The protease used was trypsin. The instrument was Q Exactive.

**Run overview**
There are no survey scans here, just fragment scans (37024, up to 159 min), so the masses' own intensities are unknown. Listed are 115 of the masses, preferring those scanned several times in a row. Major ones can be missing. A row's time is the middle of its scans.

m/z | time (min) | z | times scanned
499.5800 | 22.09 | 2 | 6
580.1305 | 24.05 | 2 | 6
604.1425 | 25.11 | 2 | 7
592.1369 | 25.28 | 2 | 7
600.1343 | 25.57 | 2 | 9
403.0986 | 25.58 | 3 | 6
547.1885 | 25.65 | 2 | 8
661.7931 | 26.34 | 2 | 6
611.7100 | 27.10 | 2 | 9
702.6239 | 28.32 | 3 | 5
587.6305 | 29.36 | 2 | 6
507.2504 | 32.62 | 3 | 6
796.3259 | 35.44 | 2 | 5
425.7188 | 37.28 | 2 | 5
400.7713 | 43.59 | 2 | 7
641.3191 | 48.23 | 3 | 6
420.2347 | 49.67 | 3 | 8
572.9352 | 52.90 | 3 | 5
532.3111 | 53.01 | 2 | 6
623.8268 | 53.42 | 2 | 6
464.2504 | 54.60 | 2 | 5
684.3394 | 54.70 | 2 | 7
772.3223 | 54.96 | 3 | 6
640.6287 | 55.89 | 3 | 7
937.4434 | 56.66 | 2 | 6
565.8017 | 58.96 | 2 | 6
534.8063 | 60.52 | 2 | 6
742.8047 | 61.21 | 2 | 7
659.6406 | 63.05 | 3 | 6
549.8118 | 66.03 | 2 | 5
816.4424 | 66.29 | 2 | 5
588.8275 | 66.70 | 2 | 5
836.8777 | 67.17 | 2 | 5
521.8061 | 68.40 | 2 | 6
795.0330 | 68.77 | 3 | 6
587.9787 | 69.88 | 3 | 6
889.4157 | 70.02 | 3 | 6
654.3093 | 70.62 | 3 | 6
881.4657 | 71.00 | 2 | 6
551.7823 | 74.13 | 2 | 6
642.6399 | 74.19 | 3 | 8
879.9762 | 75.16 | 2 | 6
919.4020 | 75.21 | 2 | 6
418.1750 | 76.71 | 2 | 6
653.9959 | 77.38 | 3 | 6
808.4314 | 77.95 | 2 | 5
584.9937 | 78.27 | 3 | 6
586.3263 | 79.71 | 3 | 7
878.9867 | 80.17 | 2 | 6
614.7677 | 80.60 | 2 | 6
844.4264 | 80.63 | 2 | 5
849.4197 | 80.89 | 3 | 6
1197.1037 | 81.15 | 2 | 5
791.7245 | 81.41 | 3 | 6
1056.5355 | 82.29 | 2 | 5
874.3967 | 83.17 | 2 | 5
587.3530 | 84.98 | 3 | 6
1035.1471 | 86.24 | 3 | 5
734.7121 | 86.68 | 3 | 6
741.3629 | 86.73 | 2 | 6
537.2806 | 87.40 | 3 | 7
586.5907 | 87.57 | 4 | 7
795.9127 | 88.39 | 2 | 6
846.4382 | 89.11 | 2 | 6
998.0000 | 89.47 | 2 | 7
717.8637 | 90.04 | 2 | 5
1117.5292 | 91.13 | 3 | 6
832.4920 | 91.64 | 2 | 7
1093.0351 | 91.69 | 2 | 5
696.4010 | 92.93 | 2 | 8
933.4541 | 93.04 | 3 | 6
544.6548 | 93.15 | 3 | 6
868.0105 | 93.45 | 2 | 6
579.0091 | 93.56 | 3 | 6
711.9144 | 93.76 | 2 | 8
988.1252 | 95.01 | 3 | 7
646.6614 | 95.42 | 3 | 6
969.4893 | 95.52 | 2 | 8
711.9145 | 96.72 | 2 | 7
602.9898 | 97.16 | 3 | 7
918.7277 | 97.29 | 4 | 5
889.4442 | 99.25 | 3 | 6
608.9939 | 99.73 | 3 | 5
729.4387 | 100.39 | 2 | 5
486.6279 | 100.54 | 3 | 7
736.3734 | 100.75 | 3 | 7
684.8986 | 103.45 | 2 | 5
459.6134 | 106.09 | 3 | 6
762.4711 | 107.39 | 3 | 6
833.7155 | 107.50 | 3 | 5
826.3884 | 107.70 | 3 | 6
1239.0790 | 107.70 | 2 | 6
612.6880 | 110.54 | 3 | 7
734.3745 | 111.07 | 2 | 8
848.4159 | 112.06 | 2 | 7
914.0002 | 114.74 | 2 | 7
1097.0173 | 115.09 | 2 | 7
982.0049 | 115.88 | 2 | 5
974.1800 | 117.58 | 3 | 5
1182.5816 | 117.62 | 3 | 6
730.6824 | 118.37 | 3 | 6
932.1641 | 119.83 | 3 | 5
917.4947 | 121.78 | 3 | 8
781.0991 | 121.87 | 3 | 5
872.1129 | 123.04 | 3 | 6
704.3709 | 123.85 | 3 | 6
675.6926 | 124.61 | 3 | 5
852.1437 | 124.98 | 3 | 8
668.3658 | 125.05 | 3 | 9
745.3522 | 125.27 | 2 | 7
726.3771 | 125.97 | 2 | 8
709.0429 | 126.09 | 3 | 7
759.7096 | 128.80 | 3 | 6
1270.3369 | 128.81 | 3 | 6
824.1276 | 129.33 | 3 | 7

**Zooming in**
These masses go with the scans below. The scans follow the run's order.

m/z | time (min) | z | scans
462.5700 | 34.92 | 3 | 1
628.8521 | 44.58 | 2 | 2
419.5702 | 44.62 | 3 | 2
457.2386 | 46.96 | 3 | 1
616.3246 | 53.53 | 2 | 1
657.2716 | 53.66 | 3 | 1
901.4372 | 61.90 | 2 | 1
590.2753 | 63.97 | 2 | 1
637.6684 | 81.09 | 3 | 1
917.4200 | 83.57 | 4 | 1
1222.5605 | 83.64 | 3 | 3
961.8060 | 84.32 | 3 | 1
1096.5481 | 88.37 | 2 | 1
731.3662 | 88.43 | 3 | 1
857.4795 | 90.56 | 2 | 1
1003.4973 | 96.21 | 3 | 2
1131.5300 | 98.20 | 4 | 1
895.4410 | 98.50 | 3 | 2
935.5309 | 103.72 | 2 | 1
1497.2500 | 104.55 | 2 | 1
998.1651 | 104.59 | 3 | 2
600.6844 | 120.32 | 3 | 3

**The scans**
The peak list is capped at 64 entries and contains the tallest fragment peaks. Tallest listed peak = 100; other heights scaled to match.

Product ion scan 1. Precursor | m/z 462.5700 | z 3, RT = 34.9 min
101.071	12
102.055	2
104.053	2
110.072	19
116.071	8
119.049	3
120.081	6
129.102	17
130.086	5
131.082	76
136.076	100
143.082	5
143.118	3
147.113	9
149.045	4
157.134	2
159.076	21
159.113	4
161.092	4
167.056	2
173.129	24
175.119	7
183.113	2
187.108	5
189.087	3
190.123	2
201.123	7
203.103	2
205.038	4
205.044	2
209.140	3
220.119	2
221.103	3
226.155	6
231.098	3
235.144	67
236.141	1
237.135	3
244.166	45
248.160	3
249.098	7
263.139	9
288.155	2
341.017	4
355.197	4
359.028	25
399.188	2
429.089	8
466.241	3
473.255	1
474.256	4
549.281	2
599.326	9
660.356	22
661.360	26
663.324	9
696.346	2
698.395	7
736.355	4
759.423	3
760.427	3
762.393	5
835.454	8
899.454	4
Likeliest peptide: SASLQHVNNM[+15.9949]LR (firm, 99%)
Fragment assignments:
* 101.071 = immonium Q
* 104.053 = immonium M
* 110.072 = immonium H
* 131.082 = a2
* 159.076 = b2
* 175.119 = y1
* 466.241 = int(SLQH)
* 549.281 = y4
* 599.326 = y5-CH4SO
* 663.324 = y5
* 698.395 = y6-CH4SO
* 762.393 = y6
* 835.454 = y7-CH4SO
* 899.454 = y7

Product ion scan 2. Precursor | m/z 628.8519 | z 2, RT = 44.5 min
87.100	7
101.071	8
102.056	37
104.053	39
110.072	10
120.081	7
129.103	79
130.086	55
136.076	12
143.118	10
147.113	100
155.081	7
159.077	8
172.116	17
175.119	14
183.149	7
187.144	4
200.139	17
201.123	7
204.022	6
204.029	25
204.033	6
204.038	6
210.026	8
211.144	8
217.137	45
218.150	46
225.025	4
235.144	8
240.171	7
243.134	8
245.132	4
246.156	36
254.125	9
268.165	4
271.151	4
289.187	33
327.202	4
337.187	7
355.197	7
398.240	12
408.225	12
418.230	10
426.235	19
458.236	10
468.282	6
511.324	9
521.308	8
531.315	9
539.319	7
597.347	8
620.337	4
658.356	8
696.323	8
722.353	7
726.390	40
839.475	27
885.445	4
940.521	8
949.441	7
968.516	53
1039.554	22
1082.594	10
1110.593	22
Likeliest peptide: NRLNVELEAAK (firm, 99%)
Fragment assignments:
* 102.056 = immonium E
* 129.103 = y1-H2O
* 130.086 = y1-NH3
* 147.113 = y1
* 200.139 = y2-H2O
* 201.123 = y2-NH3
* 218.150 = y2
* 243.134 = int(EL)
* 254.125 = b2-NH3
* 271.151 = b2
* 289.187 = y3
* 327.202 = int(LNV)
* 418.230 = y4
* 531.315 = y5
* 597.347 = b5
* 620.337 = precursor-NH3++
* 726.390 = b6
* 839.475 = b7
* 940.521 = a8
* 968.516 = b8
* 1039.554 = b9
* 1082.594 = a10
* 1110.593 = b10

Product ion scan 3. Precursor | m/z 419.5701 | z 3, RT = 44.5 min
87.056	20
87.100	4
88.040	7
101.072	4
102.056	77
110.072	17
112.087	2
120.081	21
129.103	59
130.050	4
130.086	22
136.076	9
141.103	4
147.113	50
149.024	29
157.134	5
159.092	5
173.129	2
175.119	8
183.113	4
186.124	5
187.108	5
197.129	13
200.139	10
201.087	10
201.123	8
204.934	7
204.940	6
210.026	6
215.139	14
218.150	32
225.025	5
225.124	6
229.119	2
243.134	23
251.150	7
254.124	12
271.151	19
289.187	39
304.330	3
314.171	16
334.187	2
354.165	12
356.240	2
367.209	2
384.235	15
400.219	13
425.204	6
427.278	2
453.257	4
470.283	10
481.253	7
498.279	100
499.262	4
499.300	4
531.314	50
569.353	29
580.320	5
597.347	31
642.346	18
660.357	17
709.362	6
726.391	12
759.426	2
Same neutral mass as scan 2, at another charge and at about the same time. Shared peaks include scan 2's b2, b5, b6, y1, y2, y3 and y5.
Likeliest peptide: NRLNVELEAAK (firm, 99%)
Fragment assignments:
* 87.056 = a1
* 102.056 = immonium E
* 112.087 = immonium R-NH3
* 129.103 = y1-H2O
* 130.086 = y1-NH3
* 147.113 = y1
* 200.139 = y2-H2O
* 201.087 = int(EA)
* 201.123 = y2-NH3
* 215.139 = int(EL-CO)
* 218.150 = y2
* 225.124 = int(EL-H2O)
* 229.119 = int(VE)
* 243.134 = int(EL)
* 254.124 = b2-NH3
* 271.151 = b2
* 289.187 = y3
* 314.171 = int(LEA)
* 356.240 = a3
* 367.209 = b3-NH3
* 384.235 = b3
* 400.219 = y4-H2O
* 470.283 = a4
* 481.253 = b4-NH3
* 498.279 = b4
* 531.314 = y5
* 569.353 = a5
* 580.320 = b5-NH3
* 597.347 = b5
* 642.346 = y6-H2O
* 660.357 = y6
* 709.362 = b6-NH3
* 726.391 = b6
* 759.426 = y7

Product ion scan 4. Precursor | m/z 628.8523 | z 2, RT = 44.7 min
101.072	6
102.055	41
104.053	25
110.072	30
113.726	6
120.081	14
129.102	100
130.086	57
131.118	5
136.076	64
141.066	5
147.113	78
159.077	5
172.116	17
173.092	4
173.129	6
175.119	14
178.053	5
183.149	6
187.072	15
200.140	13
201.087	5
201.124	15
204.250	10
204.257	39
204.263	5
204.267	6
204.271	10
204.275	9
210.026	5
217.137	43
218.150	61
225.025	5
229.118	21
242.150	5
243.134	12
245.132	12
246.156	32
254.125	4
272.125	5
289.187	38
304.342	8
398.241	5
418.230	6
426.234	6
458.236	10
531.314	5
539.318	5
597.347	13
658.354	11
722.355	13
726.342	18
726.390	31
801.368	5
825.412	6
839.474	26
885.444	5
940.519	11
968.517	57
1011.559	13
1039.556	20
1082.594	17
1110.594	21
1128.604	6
The same precursor as scan 2 and at about the same time. The peaks in common include that scan's b8, b9, b10, y1, y2, y3, y4 and y5.
Likeliest peptide: NRLNVELEAAK (firm, 99%)
Fragment assignments:
* 102.055 = immonium E
* 129.102 = y1-H2O
* 130.086 = y1-NH3
* 147.113 = y1
* 200.140 = y2-H2O
* 201.124 = y2-NH3
* 218.150 = y2
* 254.125 = b2-NH3
* 272.125 = int(EAA)
* 289.187 = y3
* 418.230 = y4
* 531.314 = y5
* 597.347 = b5
* 726.390 = b6
* 839.474 = b7
* 940.519 = a8
* 968.517 = b8
* 1011.559 = a9
* 1039.556 = b9
* 1082.594 = a10
* 1110.594 = b10

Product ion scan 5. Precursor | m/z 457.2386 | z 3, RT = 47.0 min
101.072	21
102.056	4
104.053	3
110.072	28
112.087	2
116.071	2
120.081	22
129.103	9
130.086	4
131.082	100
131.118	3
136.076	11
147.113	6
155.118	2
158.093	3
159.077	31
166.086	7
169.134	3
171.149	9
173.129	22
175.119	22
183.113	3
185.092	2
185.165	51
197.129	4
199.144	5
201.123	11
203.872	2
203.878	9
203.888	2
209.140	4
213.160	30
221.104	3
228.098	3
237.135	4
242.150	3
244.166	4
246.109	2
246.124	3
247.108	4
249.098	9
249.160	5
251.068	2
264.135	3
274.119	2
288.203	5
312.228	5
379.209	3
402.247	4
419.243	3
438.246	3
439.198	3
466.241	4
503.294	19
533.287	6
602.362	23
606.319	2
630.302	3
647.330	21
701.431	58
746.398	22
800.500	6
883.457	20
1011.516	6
Compared with scan 1, this peptide measures about 15.99 Da lighter. The peaks in common include that scan's b2 and y1. Moved by the same mass: scan 1's y4 to 533.287, y5 to 647.330, y6 to 746.398, y7 to 883.457.
Likeliest peptide: SASLQHVNNMLR (firm, 99%)
Fragment assignments:
* 101.072 = immonium Q
* 104.053 = immonium M
* 110.072 = immonium H
* 112.087 = immonium R-NH3
* 131.082 = a2
* 158.093 = y1-NH3
* 159.077 = b2
* 175.119 = y1
* 228.098 = b3-H2O
* 246.109 = b3
* 288.203 = y2
* 379.209 = int(LQH)
* 419.243 = y3
* 466.241 = int(SLQH)
* 533.287 = y4
* 606.319 = y10++
* 630.302 = y5-NH3
* 647.330 = y5
* 746.398 = y6
* 883.457 = y7
* 1011.516 = y8

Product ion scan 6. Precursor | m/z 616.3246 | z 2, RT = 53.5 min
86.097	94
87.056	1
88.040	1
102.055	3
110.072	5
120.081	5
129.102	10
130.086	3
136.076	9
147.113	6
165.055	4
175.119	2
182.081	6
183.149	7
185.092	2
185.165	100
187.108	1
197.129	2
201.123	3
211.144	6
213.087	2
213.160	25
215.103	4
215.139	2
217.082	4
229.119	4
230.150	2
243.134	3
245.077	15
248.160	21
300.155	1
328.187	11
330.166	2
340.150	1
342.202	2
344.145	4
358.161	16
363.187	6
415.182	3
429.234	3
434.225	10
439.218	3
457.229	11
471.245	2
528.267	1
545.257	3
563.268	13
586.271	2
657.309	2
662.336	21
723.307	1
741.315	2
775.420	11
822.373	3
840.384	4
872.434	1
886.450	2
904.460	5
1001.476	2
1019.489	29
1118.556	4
Likeliest peptide: LVDEIVEADTK (firm, 99%)
Fragment assignments:
* 86.097 = immonium L/I
* 88.040 = immonium D
* 102.055 = immonium E
* 129.102 = y1-H2O
* 130.086 = y1-NH3
* 147.113 = y1
* 185.165 = a2
* 187.108 = int(VD-CO)
* 201.123 = int(VE-CO)
* 213.160 = b2
* 215.103 = int(VD)
* 215.139 = int(EI-CO)
* 217.082 = int(DT)
* 229.119 = int(VE)
* 230.150 = y2-H2O
* 243.134 = int(EI)
* 245.077 = int(DE)
* 248.160 = y2
* 300.155 = int(VEA)
* 328.187 = b3
* 340.150 = int(DEI-H2O)
* 342.202 = int(EIV)
* 344.145 = int(VDE)
* 358.161 = int(DEI)
* 363.187 = y3
* 415.182 = int(VEAD)
* 429.234 = a4
* 434.225 = y4
* 439.218 = b4-H2O
* 457.229 = b4
* 471.245 = int(EIVE)
* 545.257 = y5-H2O
* 563.268 = y5
* 662.336 = y6
* 775.420 = y7
* 886.450 = y8-H2O
* 904.460 = y8
* 1001.476 = y9-H2O
* 1019.489 = y9
* 1118.556 = y10

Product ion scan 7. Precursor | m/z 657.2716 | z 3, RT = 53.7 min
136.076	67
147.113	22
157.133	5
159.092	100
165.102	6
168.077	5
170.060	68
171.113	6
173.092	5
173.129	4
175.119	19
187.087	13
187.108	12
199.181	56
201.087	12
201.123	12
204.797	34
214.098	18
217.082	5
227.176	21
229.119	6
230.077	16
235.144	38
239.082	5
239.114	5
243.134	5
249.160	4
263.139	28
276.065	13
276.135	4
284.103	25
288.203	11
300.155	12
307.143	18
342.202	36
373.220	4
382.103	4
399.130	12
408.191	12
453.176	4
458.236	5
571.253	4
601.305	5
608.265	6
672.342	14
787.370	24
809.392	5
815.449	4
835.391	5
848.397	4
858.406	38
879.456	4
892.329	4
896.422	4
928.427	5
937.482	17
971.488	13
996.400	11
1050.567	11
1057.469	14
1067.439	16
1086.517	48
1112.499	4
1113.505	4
Likeliest peptide: unknown

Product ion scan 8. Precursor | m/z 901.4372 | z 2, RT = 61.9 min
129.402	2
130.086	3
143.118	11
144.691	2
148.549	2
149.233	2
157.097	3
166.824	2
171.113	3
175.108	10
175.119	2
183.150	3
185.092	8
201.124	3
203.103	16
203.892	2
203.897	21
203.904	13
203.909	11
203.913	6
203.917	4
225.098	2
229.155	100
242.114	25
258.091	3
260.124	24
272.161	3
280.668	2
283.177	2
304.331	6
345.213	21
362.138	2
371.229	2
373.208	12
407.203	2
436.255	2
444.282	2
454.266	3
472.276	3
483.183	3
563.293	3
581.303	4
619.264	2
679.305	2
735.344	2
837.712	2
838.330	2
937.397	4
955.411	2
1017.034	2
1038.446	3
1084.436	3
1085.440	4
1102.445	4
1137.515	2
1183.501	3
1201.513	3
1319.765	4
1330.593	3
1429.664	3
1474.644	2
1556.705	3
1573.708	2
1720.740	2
Likeliest peptide: TTGIVM[+15.9949]DSGDGVSHTVPI (fair, 80%); else TTGIVMDSGDGVSH[+15.9949]TVPI (speculative, 5%)
Fragment assignments for the first candidate:
* 143.118 = int(GI-CO)
* 157.097 = int(GV)
* 171.113 = int(GI)
* 175.108 = a2
* 185.092 = b2-H2O
* 201.124 = int(TV)
* 203.103 = b2
* 225.098 = int(SH)
* 229.155 = y2
* 242.114 = b3-H2O
* 260.124 = b3
* 272.161 = int(TGI)
* 345.213 = a4
* 362.138 = int(VM[+15.9949]D)
* 371.229 = int(TGIV)
* 373.208 = b4
* 444.282 = a5
* 454.266 = b5-H2O
* 472.276 = b5
* 1330.593 = y13
* 1429.664 = y14
* 1474.644 = b15
* 1573.708 = b16

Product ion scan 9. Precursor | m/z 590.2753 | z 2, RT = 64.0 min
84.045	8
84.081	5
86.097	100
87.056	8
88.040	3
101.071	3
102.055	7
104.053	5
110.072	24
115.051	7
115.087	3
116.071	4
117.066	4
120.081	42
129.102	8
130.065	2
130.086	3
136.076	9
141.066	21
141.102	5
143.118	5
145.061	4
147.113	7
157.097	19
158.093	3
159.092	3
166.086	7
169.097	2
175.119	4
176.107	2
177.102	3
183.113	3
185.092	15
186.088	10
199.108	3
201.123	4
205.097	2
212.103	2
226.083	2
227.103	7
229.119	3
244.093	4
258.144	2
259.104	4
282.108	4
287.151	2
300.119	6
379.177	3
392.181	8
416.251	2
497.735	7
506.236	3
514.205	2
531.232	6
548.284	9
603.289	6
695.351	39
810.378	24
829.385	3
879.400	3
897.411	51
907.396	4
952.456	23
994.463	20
Likeliest peptide: GGAPSDFRPEF (firm, 99%)
Fragment assignments:
* 84.045 = immonium E-H2O
* 87.056 = a2
* 88.040 = immonium D
* 102.055 = immonium E
* 115.051 = b2
* 120.081 = immonium F
* 158.093 = a3
* 166.086 = y1
* 186.088 = b3
* 282.108 = int(PSD-H2O)
* 300.119 = int(PSD)
* 392.181 = y3
* 497.735 = y8++
* 506.236 = int(SDFR)
* 548.284 = y4
* 603.289 = int(PSDFR)
* 695.351 = y5
* 810.378 = y6
* 879.400 = y7-H2O
* 897.411 = y7
* 994.463 = y8

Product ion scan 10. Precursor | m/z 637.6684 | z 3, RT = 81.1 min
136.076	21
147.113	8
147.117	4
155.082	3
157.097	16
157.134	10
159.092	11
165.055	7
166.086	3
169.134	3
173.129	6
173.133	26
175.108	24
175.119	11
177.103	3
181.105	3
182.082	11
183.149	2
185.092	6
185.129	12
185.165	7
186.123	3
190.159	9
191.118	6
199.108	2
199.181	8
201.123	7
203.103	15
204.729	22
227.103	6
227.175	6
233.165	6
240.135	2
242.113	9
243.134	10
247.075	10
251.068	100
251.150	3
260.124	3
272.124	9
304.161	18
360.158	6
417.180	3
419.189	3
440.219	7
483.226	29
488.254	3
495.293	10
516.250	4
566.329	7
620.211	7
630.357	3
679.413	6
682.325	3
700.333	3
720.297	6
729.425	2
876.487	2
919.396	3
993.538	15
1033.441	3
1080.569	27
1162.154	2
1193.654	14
Likeliest peptide: TTGVDMLLSGGAELAYGKK (firm, 99%)
Fragment assignments:
* 136.076 = immonium Y
* 147.113 = y1
* 175.108 = a2
* 185.092 = b2-H2O
* 203.103 = b2
* 242.113 = b3-H2O
* 260.124 = b3
* 272.124 = int(GVD)
* 360.158 = int(DML)
* 495.293 = y4
* 566.329 = y5
* 679.413 = y6
* 700.333 = b7-H2O
* 993.538 = y10
* 1080.569 = y11
* 1193.654 = y12

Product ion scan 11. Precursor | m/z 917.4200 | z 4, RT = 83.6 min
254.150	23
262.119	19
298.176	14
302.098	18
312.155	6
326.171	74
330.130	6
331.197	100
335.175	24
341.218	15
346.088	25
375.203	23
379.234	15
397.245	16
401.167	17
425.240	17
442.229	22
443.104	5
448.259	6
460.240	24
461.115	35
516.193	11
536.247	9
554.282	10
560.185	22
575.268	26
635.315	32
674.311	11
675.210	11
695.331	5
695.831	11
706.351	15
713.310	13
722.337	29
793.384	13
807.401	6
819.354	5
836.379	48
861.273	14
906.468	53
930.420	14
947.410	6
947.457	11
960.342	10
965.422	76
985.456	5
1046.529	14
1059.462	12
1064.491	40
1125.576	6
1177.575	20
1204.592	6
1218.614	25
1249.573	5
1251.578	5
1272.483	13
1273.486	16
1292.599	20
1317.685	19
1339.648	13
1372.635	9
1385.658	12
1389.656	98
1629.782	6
Likeliest peptide: ISAPDVSHVPSGAVGEDVDDDDVPDLVENFDEPSK via the M+1 peak (good, 90%)
Fragment assignments:
* 254.150 = b3-H2O
* 262.119 = int(NF)
* 302.098 = int(GED)
* 312.155 = int(PDV)
* 326.171 = int(PDL)
* 330.130 = int(DVD)
* 331.197 = y3
* 346.088 = int(DDD)
* 401.167 = int(VGED)
* 425.240 = int(VPDL)
* 442.229 = y4-H2O
* 460.240 = y4
* 461.115 = int(DDDD)
* 536.247 = int(PDVSH)
* 554.282 = int(PDLVE)
* 575.268 = y5
* 635.315 = int(PDVSHV)
* 695.331 = y12++
* 695.831 = y12++ 13C
* 722.337 = y6
* 807.401 = b8
* 819.354 = y7-NH3
* 836.379 = y7
* 906.468 = b9
* 947.410 = y8-H2O
* 965.422 = y8
* 1064.491 = y9
* 1177.575 = y10
* 1218.614 = b13
* 1292.599 = y11
* 1317.685 = b14
* 1372.635 = y12-NH3
* 1389.656 = y12

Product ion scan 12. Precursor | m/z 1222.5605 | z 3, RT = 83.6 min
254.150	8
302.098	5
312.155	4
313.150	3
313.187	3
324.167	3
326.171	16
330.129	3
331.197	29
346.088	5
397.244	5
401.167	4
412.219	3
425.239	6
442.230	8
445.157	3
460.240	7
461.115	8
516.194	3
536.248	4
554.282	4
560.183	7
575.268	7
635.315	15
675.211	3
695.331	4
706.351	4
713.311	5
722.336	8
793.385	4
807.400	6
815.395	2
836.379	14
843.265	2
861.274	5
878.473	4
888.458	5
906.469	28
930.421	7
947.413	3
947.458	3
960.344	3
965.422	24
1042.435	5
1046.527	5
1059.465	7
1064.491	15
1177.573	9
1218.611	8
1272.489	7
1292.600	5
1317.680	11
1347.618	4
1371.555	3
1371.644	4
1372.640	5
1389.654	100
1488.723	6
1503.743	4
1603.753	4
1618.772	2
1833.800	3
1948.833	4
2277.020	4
Likeliest peptide: ISAPDVSHVPSGAVGEDVDDDDVPDLVENFDEPSK (firm, 99%)
Fragment assignments:
* 254.150 = b3-H2O
* 302.098 = int(GED)
* 312.155 = int(PDV)
* 313.150 = int(PSGA)
* 313.187 = y3-H2O
* 324.167 = int(VSH)
* 326.171 = int(PDL)
* 330.129 = int(DVD)
* 331.197 = y3
* 346.088 = int(DDD)
* 401.167 = int(VGED)
* 412.219 = int(PSGAV)
* 425.239 = int(VPDL)
* 442.230 = y4-H2O
* 445.157 = int(DVDD)
* 460.240 = y4
* 461.115 = int(DDDD)
* 536.248 = int(PDVSH)
* 554.282 = int(PDLVE)
* 575.268 = y5
* 635.315 = int(PDVSHV)
* 695.331 = y12++
* 722.336 = y6
* 807.400 = b8
* 836.379 = y7
* 878.473 = a9
* 888.458 = b9-H2O
* 906.469 = b9
* 947.413 = y8-H2O
* 965.422 = y8
* 1064.491 = y9
* 1177.573 = y10
* 1218.611 = b13
* 1292.600 = y11
* 1317.680 = b14
* 1371.644 = y12-H2O
* 1372.640 = y12-H2O 13C
* 1389.654 = y12
* 1488.723 = y13
* 1503.743 = b16
* 1603.753 = y14
* 1618.772 = b17
* 1833.800 = y16
* 1948.833 = y17
* 2277.020 = b23

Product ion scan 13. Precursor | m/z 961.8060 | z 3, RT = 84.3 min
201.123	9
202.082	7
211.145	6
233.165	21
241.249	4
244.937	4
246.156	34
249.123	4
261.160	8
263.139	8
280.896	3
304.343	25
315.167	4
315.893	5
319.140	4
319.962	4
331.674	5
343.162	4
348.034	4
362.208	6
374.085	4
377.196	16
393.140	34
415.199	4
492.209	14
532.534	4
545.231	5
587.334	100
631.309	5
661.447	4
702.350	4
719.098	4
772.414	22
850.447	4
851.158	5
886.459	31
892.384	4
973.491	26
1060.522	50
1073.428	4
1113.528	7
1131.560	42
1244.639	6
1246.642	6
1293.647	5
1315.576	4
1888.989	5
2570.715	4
Likeliest peptide: LFTANTDANSIVYNDLASSNGQPLMAR (good, 90%)
Fragment assignments:
* 201.123 = int(SI)
* 202.082 = int(NS)
* 211.145 = int(PL)
* 233.165 = a2
* 246.156 = y2
* 249.123 = int(FT)
* 261.160 = b2
* 263.139 = int(VY)
* 315.167 = int(NSI)
* 343.162 = int(NDL)
* 362.208 = b3
* 377.196 = y3
* 393.140 = int(YND)
* 492.209 = int(VYND)
* 587.334 = y5
* 631.309 = b6-NH3
* 772.414 = y7
* 886.459 = y8
* 973.491 = y9
* 1060.522 = y10
* 1131.560 = y11
* 1244.639 = y12

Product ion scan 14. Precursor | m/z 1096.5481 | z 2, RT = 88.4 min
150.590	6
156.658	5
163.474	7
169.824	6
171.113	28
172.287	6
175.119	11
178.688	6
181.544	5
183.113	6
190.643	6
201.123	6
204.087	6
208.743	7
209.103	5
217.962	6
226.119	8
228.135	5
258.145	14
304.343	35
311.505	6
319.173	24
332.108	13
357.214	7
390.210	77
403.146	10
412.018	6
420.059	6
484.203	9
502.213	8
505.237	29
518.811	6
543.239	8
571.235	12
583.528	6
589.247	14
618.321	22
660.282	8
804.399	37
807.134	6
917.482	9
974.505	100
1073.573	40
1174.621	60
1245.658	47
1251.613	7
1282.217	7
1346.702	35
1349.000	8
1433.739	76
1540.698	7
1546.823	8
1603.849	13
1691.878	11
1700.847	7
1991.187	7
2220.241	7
Likeliest peptide: VASEDSGLSTATVGLWIDAGSR (firm, 99%)
Fragment assignments:
* 171.113 = b2
* 175.119 = y1
* 183.113 = int(LS-H2O)
* 201.123 = int(LS)
* 258.145 = b3
* 319.173 = y3
* 332.108 = int(SED)
* 390.210 = y4
* 403.146 = int(ASED)
* 484.203 = b5-H2O
* 502.213 = b5
* 505.237 = y5
* 571.235 = b6-H2O
* 589.247 = b6
* 618.321 = y6
* 804.399 = y7
* 917.482 = y8
* 974.505 = y9
* 1073.573 = y10
* 1174.621 = y11
* 1245.658 = y12
* 1346.702 = y13
* 1433.739 = y14
* 1546.823 = y15
* 1603.849 = y16

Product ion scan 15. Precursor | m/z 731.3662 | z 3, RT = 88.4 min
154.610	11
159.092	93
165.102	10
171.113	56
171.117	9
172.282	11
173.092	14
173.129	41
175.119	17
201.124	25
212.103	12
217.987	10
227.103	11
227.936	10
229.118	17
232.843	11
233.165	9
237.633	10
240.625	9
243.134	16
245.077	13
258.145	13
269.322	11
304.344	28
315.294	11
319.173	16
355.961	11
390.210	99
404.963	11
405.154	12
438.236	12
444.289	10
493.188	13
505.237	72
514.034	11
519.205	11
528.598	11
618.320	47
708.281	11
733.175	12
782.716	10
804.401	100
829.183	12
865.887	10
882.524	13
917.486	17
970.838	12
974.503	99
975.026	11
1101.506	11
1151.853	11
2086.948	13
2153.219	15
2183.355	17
The same neutral mass as scan 14, at another charge and at about the same time. Shared peaks include scan 14's y1, y3, y4, y5, y6, y7, y8 and y9.
Likeliest peptide: VASEDSGLSTATVGLWIDAGSR (good, 90%)
Fragment assignments:
* 159.092 = immonium W
* 171.113 = b2
* 173.092 = int(TA)
* 173.129 = int(LS-CO)
* 175.119 = y1
* 201.124 = int(LS)
* 229.118 = int(ID)
* 245.077 = int(ED)
* 258.145 = b3
* 319.173 = y3
* 390.210 = y4
* 505.237 = y5
* 618.320 = y6
* 804.401 = y7
* 917.486 = y8
* 974.503 = y9
* 1101.506 = b12-H2O

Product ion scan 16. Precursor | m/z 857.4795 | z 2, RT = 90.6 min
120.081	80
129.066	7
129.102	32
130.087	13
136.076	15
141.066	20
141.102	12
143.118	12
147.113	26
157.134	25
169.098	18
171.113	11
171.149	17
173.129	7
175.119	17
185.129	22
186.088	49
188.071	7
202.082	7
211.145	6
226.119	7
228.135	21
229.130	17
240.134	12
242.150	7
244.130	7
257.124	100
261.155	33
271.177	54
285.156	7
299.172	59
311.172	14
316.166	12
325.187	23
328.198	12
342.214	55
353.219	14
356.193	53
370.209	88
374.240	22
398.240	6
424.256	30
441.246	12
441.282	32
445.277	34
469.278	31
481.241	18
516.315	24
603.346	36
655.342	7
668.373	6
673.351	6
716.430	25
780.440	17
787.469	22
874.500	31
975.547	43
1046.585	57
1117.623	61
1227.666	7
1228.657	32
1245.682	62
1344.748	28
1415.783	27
Likeliest peptide: GGAIAVQAATSALSAALNK (firm, 99%)
Fragment assignments:
* 129.066 = int(GA)
* 129.102 = y1-H2O
* 130.087 = y1-NH3
* 143.118 = int(AV-CO)
* 147.113 = y1
* 157.134 = int(AI-CO)
* 171.113 = int(AV)
* 185.129 = int(AI)
* 186.088 = b3
* 228.135 = int(VQ)
* 242.150 = int(GAI)
* 244.130 = y2-NH3
* 261.155 = y2
* 271.177 = a4
* 299.172 = b4
* 342.214 = a5
* 370.209 = b5
* 374.240 = y3
* 441.282 = a6
* 445.277 = y4
* 469.278 = b6
* 516.315 = y5
* 603.346 = y6
* 668.373 = b8
* 716.430 = y7
* 787.469 = y8
* 874.500 = y9
* 975.547 = y10
* 1046.585 = y11
* 1117.623 = y12
* 1227.666 = y13-H2O
* 1228.657 = y13-NH3
* 1245.682 = y13
* 1344.748 = y14
* 1415.783 = y15

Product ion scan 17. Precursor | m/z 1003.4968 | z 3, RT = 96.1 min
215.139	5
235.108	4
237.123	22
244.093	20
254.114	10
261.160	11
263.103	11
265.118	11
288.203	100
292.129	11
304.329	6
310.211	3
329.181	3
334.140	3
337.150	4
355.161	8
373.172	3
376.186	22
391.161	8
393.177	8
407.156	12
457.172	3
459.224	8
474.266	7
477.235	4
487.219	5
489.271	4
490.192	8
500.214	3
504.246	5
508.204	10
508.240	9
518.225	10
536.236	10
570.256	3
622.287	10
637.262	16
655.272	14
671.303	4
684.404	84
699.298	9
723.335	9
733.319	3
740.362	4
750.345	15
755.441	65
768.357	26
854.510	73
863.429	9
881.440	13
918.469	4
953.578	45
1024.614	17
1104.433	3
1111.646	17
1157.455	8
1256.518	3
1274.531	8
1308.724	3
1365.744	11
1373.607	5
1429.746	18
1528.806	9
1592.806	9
Likeliest peptide: TYQDFLIPSSTYYGGGM[+15.9949]SAVVAPIADIR (firm, 99%)
Fragment assignments:
* 235.108 = int(DF-CO)
* 237.123 = a2
* 244.093 = int(QD)
* 261.160 = int(FL)
* 263.103 = int(DF)
* 265.118 = b2
* 288.203 = y2
* 292.129 = int(YQ)
* 373.172 = int(PSST)
* 376.186 = int(DFL)
* 391.161 = int(QDF)
* 393.177 = b3
* 407.156 = int(YQD)
* 474.266 = y4
* 489.271 = int(DFLI)
* 490.192 = b4-H2O
* 504.246 = int(QDFL)
* 508.204 = b4
* 536.236 = int(PSSTY)
* 637.262 = b5-H2O
* 655.272 = b5
* 684.404 = y6
* 699.298 = int(PSSTYY)
* 740.362 = a6
* 750.345 = b6-H2O
* 755.441 = y7
* 768.357 = b6
* 854.510 = y8
* 863.429 = b7-H2O
* 881.440 = b7
* 953.578 = y9
* 1024.614 = y10
* 1111.646 = y11
* 1308.724 = y14-CH4SO
* 1365.744 = y15-CH4SO
* 1429.746 = y15
* 1528.806 = y16-CH4SO
* 1592.806 = y16

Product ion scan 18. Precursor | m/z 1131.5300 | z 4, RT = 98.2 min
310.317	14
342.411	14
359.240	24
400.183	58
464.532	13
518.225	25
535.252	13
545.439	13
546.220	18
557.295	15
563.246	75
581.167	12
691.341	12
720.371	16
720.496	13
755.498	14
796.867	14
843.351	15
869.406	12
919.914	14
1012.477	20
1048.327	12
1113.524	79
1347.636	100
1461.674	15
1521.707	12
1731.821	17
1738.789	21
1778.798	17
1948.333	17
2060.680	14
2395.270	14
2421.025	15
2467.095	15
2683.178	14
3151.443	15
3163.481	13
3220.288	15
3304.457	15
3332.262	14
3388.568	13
Likeliest peptide: DVANYKPQMDELEVVHQDVQEAMIFENPHTEYTMEALR via the M+3 peak (good, 90%)
Fragment assignments:
* 359.240 = y3
* 400.183 = b4
* 535.252 = a5
* 546.220 = b5-NH3
* 563.246 = b5
* 691.341 = b6
* 720.371 = y6
* 869.406 = y14++
* 1012.477 = y8
* 1113.524 = y9
* 1347.636 = y11
* 1461.674 = y12
* 1521.707 = b26-NH3++
* 1731.821 = b15

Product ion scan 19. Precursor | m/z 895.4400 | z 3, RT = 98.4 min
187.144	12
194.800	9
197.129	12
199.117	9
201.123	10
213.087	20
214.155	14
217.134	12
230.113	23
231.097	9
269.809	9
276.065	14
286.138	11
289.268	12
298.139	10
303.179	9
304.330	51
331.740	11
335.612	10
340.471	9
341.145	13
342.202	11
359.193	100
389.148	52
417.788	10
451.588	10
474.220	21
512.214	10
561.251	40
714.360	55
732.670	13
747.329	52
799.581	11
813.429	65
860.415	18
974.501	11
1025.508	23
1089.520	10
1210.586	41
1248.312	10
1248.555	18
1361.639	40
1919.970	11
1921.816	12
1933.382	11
Likeliest peptide: IMRPTDVPDQGLLC[+57.0215]DLLWSDPDK (firm, 99%)
Fragment assignments:
* 197.129 = int(VP)
* 213.087 = int(PD)
* 217.134 = a2
* 276.065 = int(C[+57.0215]D)
* 341.145 = int(PDQ)
* 342.202 = int(DLL)
* 359.193 = y3
* 389.148 = int(LC[+57.0215]D)
* 474.220 = y4
* 561.251 = y5
* 714.360 = b6
* 747.329 = y6
* 813.429 = b7
* 860.415 = y7
* 1025.508 = b9
* 1210.586 = b11
* 1248.555 = y10
* 1361.639 = y11
* 1919.970 = b17-H2O

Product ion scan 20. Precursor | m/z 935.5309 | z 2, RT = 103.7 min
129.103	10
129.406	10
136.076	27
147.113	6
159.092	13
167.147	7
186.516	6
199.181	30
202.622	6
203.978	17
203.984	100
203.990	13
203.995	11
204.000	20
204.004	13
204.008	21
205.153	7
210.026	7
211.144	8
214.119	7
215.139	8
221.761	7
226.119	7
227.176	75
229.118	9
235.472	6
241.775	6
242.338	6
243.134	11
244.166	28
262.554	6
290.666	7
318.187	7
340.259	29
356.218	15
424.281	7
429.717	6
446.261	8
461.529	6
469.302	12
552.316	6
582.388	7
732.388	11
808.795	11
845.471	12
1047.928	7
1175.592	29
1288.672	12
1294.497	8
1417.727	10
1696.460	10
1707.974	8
Likeliest peptide: LLLLEISNEITNADLAK (firm, 99%)
Fragment assignments:
* 129.103 = y1-H2O
* 147.113 = y1
* 199.181 = a2
* 227.176 = b2
* 340.259 = b3
* 356.218 = int(LLE)
* 446.261 = y4
* 469.302 = int(LLLE)
* 582.388 = b5
* 732.388 = y7
* 845.471 = y8
* 1175.592 = y11
* 1288.672 = y12
* 1417.727 = y13

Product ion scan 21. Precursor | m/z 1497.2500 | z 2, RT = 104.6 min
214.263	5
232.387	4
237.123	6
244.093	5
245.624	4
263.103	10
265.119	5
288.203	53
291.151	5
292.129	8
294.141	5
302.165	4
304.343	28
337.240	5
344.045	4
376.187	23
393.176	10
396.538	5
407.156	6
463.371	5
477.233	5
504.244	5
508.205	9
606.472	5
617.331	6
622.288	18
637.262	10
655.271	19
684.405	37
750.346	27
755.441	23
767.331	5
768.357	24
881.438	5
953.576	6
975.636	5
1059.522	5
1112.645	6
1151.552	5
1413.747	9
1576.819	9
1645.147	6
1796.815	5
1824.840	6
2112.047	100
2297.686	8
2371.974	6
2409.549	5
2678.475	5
Likeliest peptide: TYQDFLIPSSTYYGGGMSAVVAPIADIR via the M+1 peak (good, 90%)
Fragment assignments:
* 237.123 = a2
* 244.093 = int(QD)
* 263.103 = int(DF)
* 265.119 = b2
* 288.203 = y2
* 292.129 = int(YQ)
* 376.187 = int(DFL)
* 393.176 = b3
* 407.156 = int(YQD)
* 504.244 = int(QDFL)
* 508.205 = b4
* 637.262 = b5-H2O
* 655.271 = b5
* 684.405 = y6
* 750.346 = b6-H2O
* 755.441 = y7
* 768.357 = b6
* 881.438 = b7
* 953.576 = y9
* 1413.747 = y15
* 1576.819 = y16
* 2112.047 = y21

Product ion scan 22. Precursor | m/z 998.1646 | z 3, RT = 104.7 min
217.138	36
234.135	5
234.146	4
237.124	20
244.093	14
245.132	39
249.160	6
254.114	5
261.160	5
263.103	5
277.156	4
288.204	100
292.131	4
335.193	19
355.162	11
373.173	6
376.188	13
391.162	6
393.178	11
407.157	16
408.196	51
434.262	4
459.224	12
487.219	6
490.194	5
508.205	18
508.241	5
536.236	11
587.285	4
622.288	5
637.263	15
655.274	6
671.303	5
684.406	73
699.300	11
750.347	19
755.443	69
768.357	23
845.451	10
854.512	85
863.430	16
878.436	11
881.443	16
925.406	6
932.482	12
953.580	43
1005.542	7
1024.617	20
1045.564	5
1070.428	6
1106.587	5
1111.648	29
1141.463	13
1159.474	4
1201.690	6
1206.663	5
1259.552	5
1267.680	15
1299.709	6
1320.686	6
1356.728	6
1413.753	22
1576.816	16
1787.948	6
Against scan 17, the neutral mass is about 16.00 Da lighter. Recurring here: that scan's b7, y2, y6, y7, y8, y9, y10 and y11. Moved by the same mass: that scan's y15 to 1413.753, y16 to 1576.816.
Likeliest peptide: TYQDFLIPSSTYYGGGMSAVVAPIADIR (firm, 99%)
Fragment assignments:
* 237.124 = a2
* 244.093 = int(QD)
* 261.160 = int(FL)
* 263.103 = int(DF)
* 288.204 = y2
* 292.131 = int(YQ)
* 373.173 = int(PSST)
* 376.188 = int(DFL)
* 391.162 = int(QDF)
* 393.178 = b3
* 407.157 = int(YQD)
* 490.194 = b4-H2O
* 508.205 = b4
* 536.236 = int(PSSTY)
* 637.263 = b5-H2O
* 655.274 = b5
* 684.406 = y6
* 699.300 = int(PSSTYY)
* 750.347 = b6-H2O
* 755.443 = y7
* 768.357 = b6
* 854.512 = y8
* 863.430 = b7-H2O
* 881.443 = b7
* 953.580 = y9
* 1024.617 = y10
* 1111.648 = y11
* 1299.709 = y13
* 1356.728 = y14
* 1413.753 = y15
* 1576.816 = y16
Likely interfering peptide: MIYLPVNRPISAGFLDVTAQMQLVTSK/3 at m/z 998.21, with y2 234.146, b2 245.132, y3 335.193, b3 408.196, y4 434.262, y9 1005.542, y10 1106.587, y12 1320.686, b16 1787.948

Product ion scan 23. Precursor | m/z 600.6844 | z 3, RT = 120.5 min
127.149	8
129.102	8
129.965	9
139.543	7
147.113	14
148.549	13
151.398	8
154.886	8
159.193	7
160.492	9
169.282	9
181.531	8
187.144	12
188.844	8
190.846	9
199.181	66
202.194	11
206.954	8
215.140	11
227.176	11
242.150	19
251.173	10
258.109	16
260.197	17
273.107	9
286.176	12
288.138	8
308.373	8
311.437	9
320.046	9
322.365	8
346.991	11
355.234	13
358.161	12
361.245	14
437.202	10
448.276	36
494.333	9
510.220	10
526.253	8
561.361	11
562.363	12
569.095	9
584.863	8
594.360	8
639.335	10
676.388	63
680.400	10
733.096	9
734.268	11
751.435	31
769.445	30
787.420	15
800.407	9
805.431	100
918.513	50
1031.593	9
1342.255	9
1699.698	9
Likeliest peptide: LLQETLALIEDLSTLK (firm, 99%)
Fragment assignments:
* 129.102 = y1-H2O
* 147.113 = y1
* 187.144 = int(TL-CO)
* 199.181 = a2
* 215.140 = int(TL)
* 227.176 = b2
* 242.150 = int(LQ)
* 258.109 = int(QE)
* 260.197 = y2
* 286.176 = int(TLA)
* 355.234 = b3
* 358.161 = int(IED)
* 361.245 = y3
* 448.276 = y4
* 561.361 = y5
* 676.388 = y6
* 680.400 = b6-H2O
* 751.435 = b7-H2O
* 769.445 = b7
* 787.420 = y7-H2O
* 805.431 = y7
* 918.513 = y8
* 1031.593 = y9

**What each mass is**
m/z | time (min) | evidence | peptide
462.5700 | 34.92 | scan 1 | SASLQHVNNM[+15.9949]LR
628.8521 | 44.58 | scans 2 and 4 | NRLNVELEAAK
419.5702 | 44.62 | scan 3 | NRLNVELEAAK
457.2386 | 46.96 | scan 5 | SASLQHVNNMLR
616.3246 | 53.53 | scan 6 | LVDEIVEADTK
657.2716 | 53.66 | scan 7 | unknown
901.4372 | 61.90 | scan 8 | TTGIVM[+15.9949]DSGDGVSHTVPI (site uncertain)
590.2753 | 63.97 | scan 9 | GGAPSDFRPEF
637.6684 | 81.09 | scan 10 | TTGVDMLLSGGAELAYGKK
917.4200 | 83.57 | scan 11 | ISAPDVSHVPSGAVGEDVDDDDVPDLVENFDEPSK via the M+1 peak
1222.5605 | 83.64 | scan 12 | ISAPDVSHVPSGAVGEDVDDDDVPDLVENFDEPSK
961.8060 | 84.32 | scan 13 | LFTANTDANSIVYNDLASSNGQPLMAR
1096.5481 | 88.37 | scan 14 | VASEDSGLSTATVGLWIDAGSR
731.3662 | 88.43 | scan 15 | VASEDSGLSTATVGLWIDAGSR
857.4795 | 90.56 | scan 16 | GGAIAVQAATSALSAALNK
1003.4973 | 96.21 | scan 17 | TYQDFLIPSSTYYGGGM[+15.9949]SAVVAPIADIR
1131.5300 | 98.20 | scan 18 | DVANYKPQMDELEVVHQDVQEAMIFENPHTEYTMEALR via the M+3 peak
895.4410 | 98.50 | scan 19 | IMRPTDVPDQGLLC[+57.0215]DLLWSDPDK
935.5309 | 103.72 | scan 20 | LLLLEISNEITNADLAK
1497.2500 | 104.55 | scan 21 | TYQDFLIPSSTYYGGGMSAVVAPIADIR via the M+1 peak
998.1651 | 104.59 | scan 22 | TYQDFLIPSSTYYGGGMSAVVAPIADIR
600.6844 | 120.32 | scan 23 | LLQETLALIEDLSTLK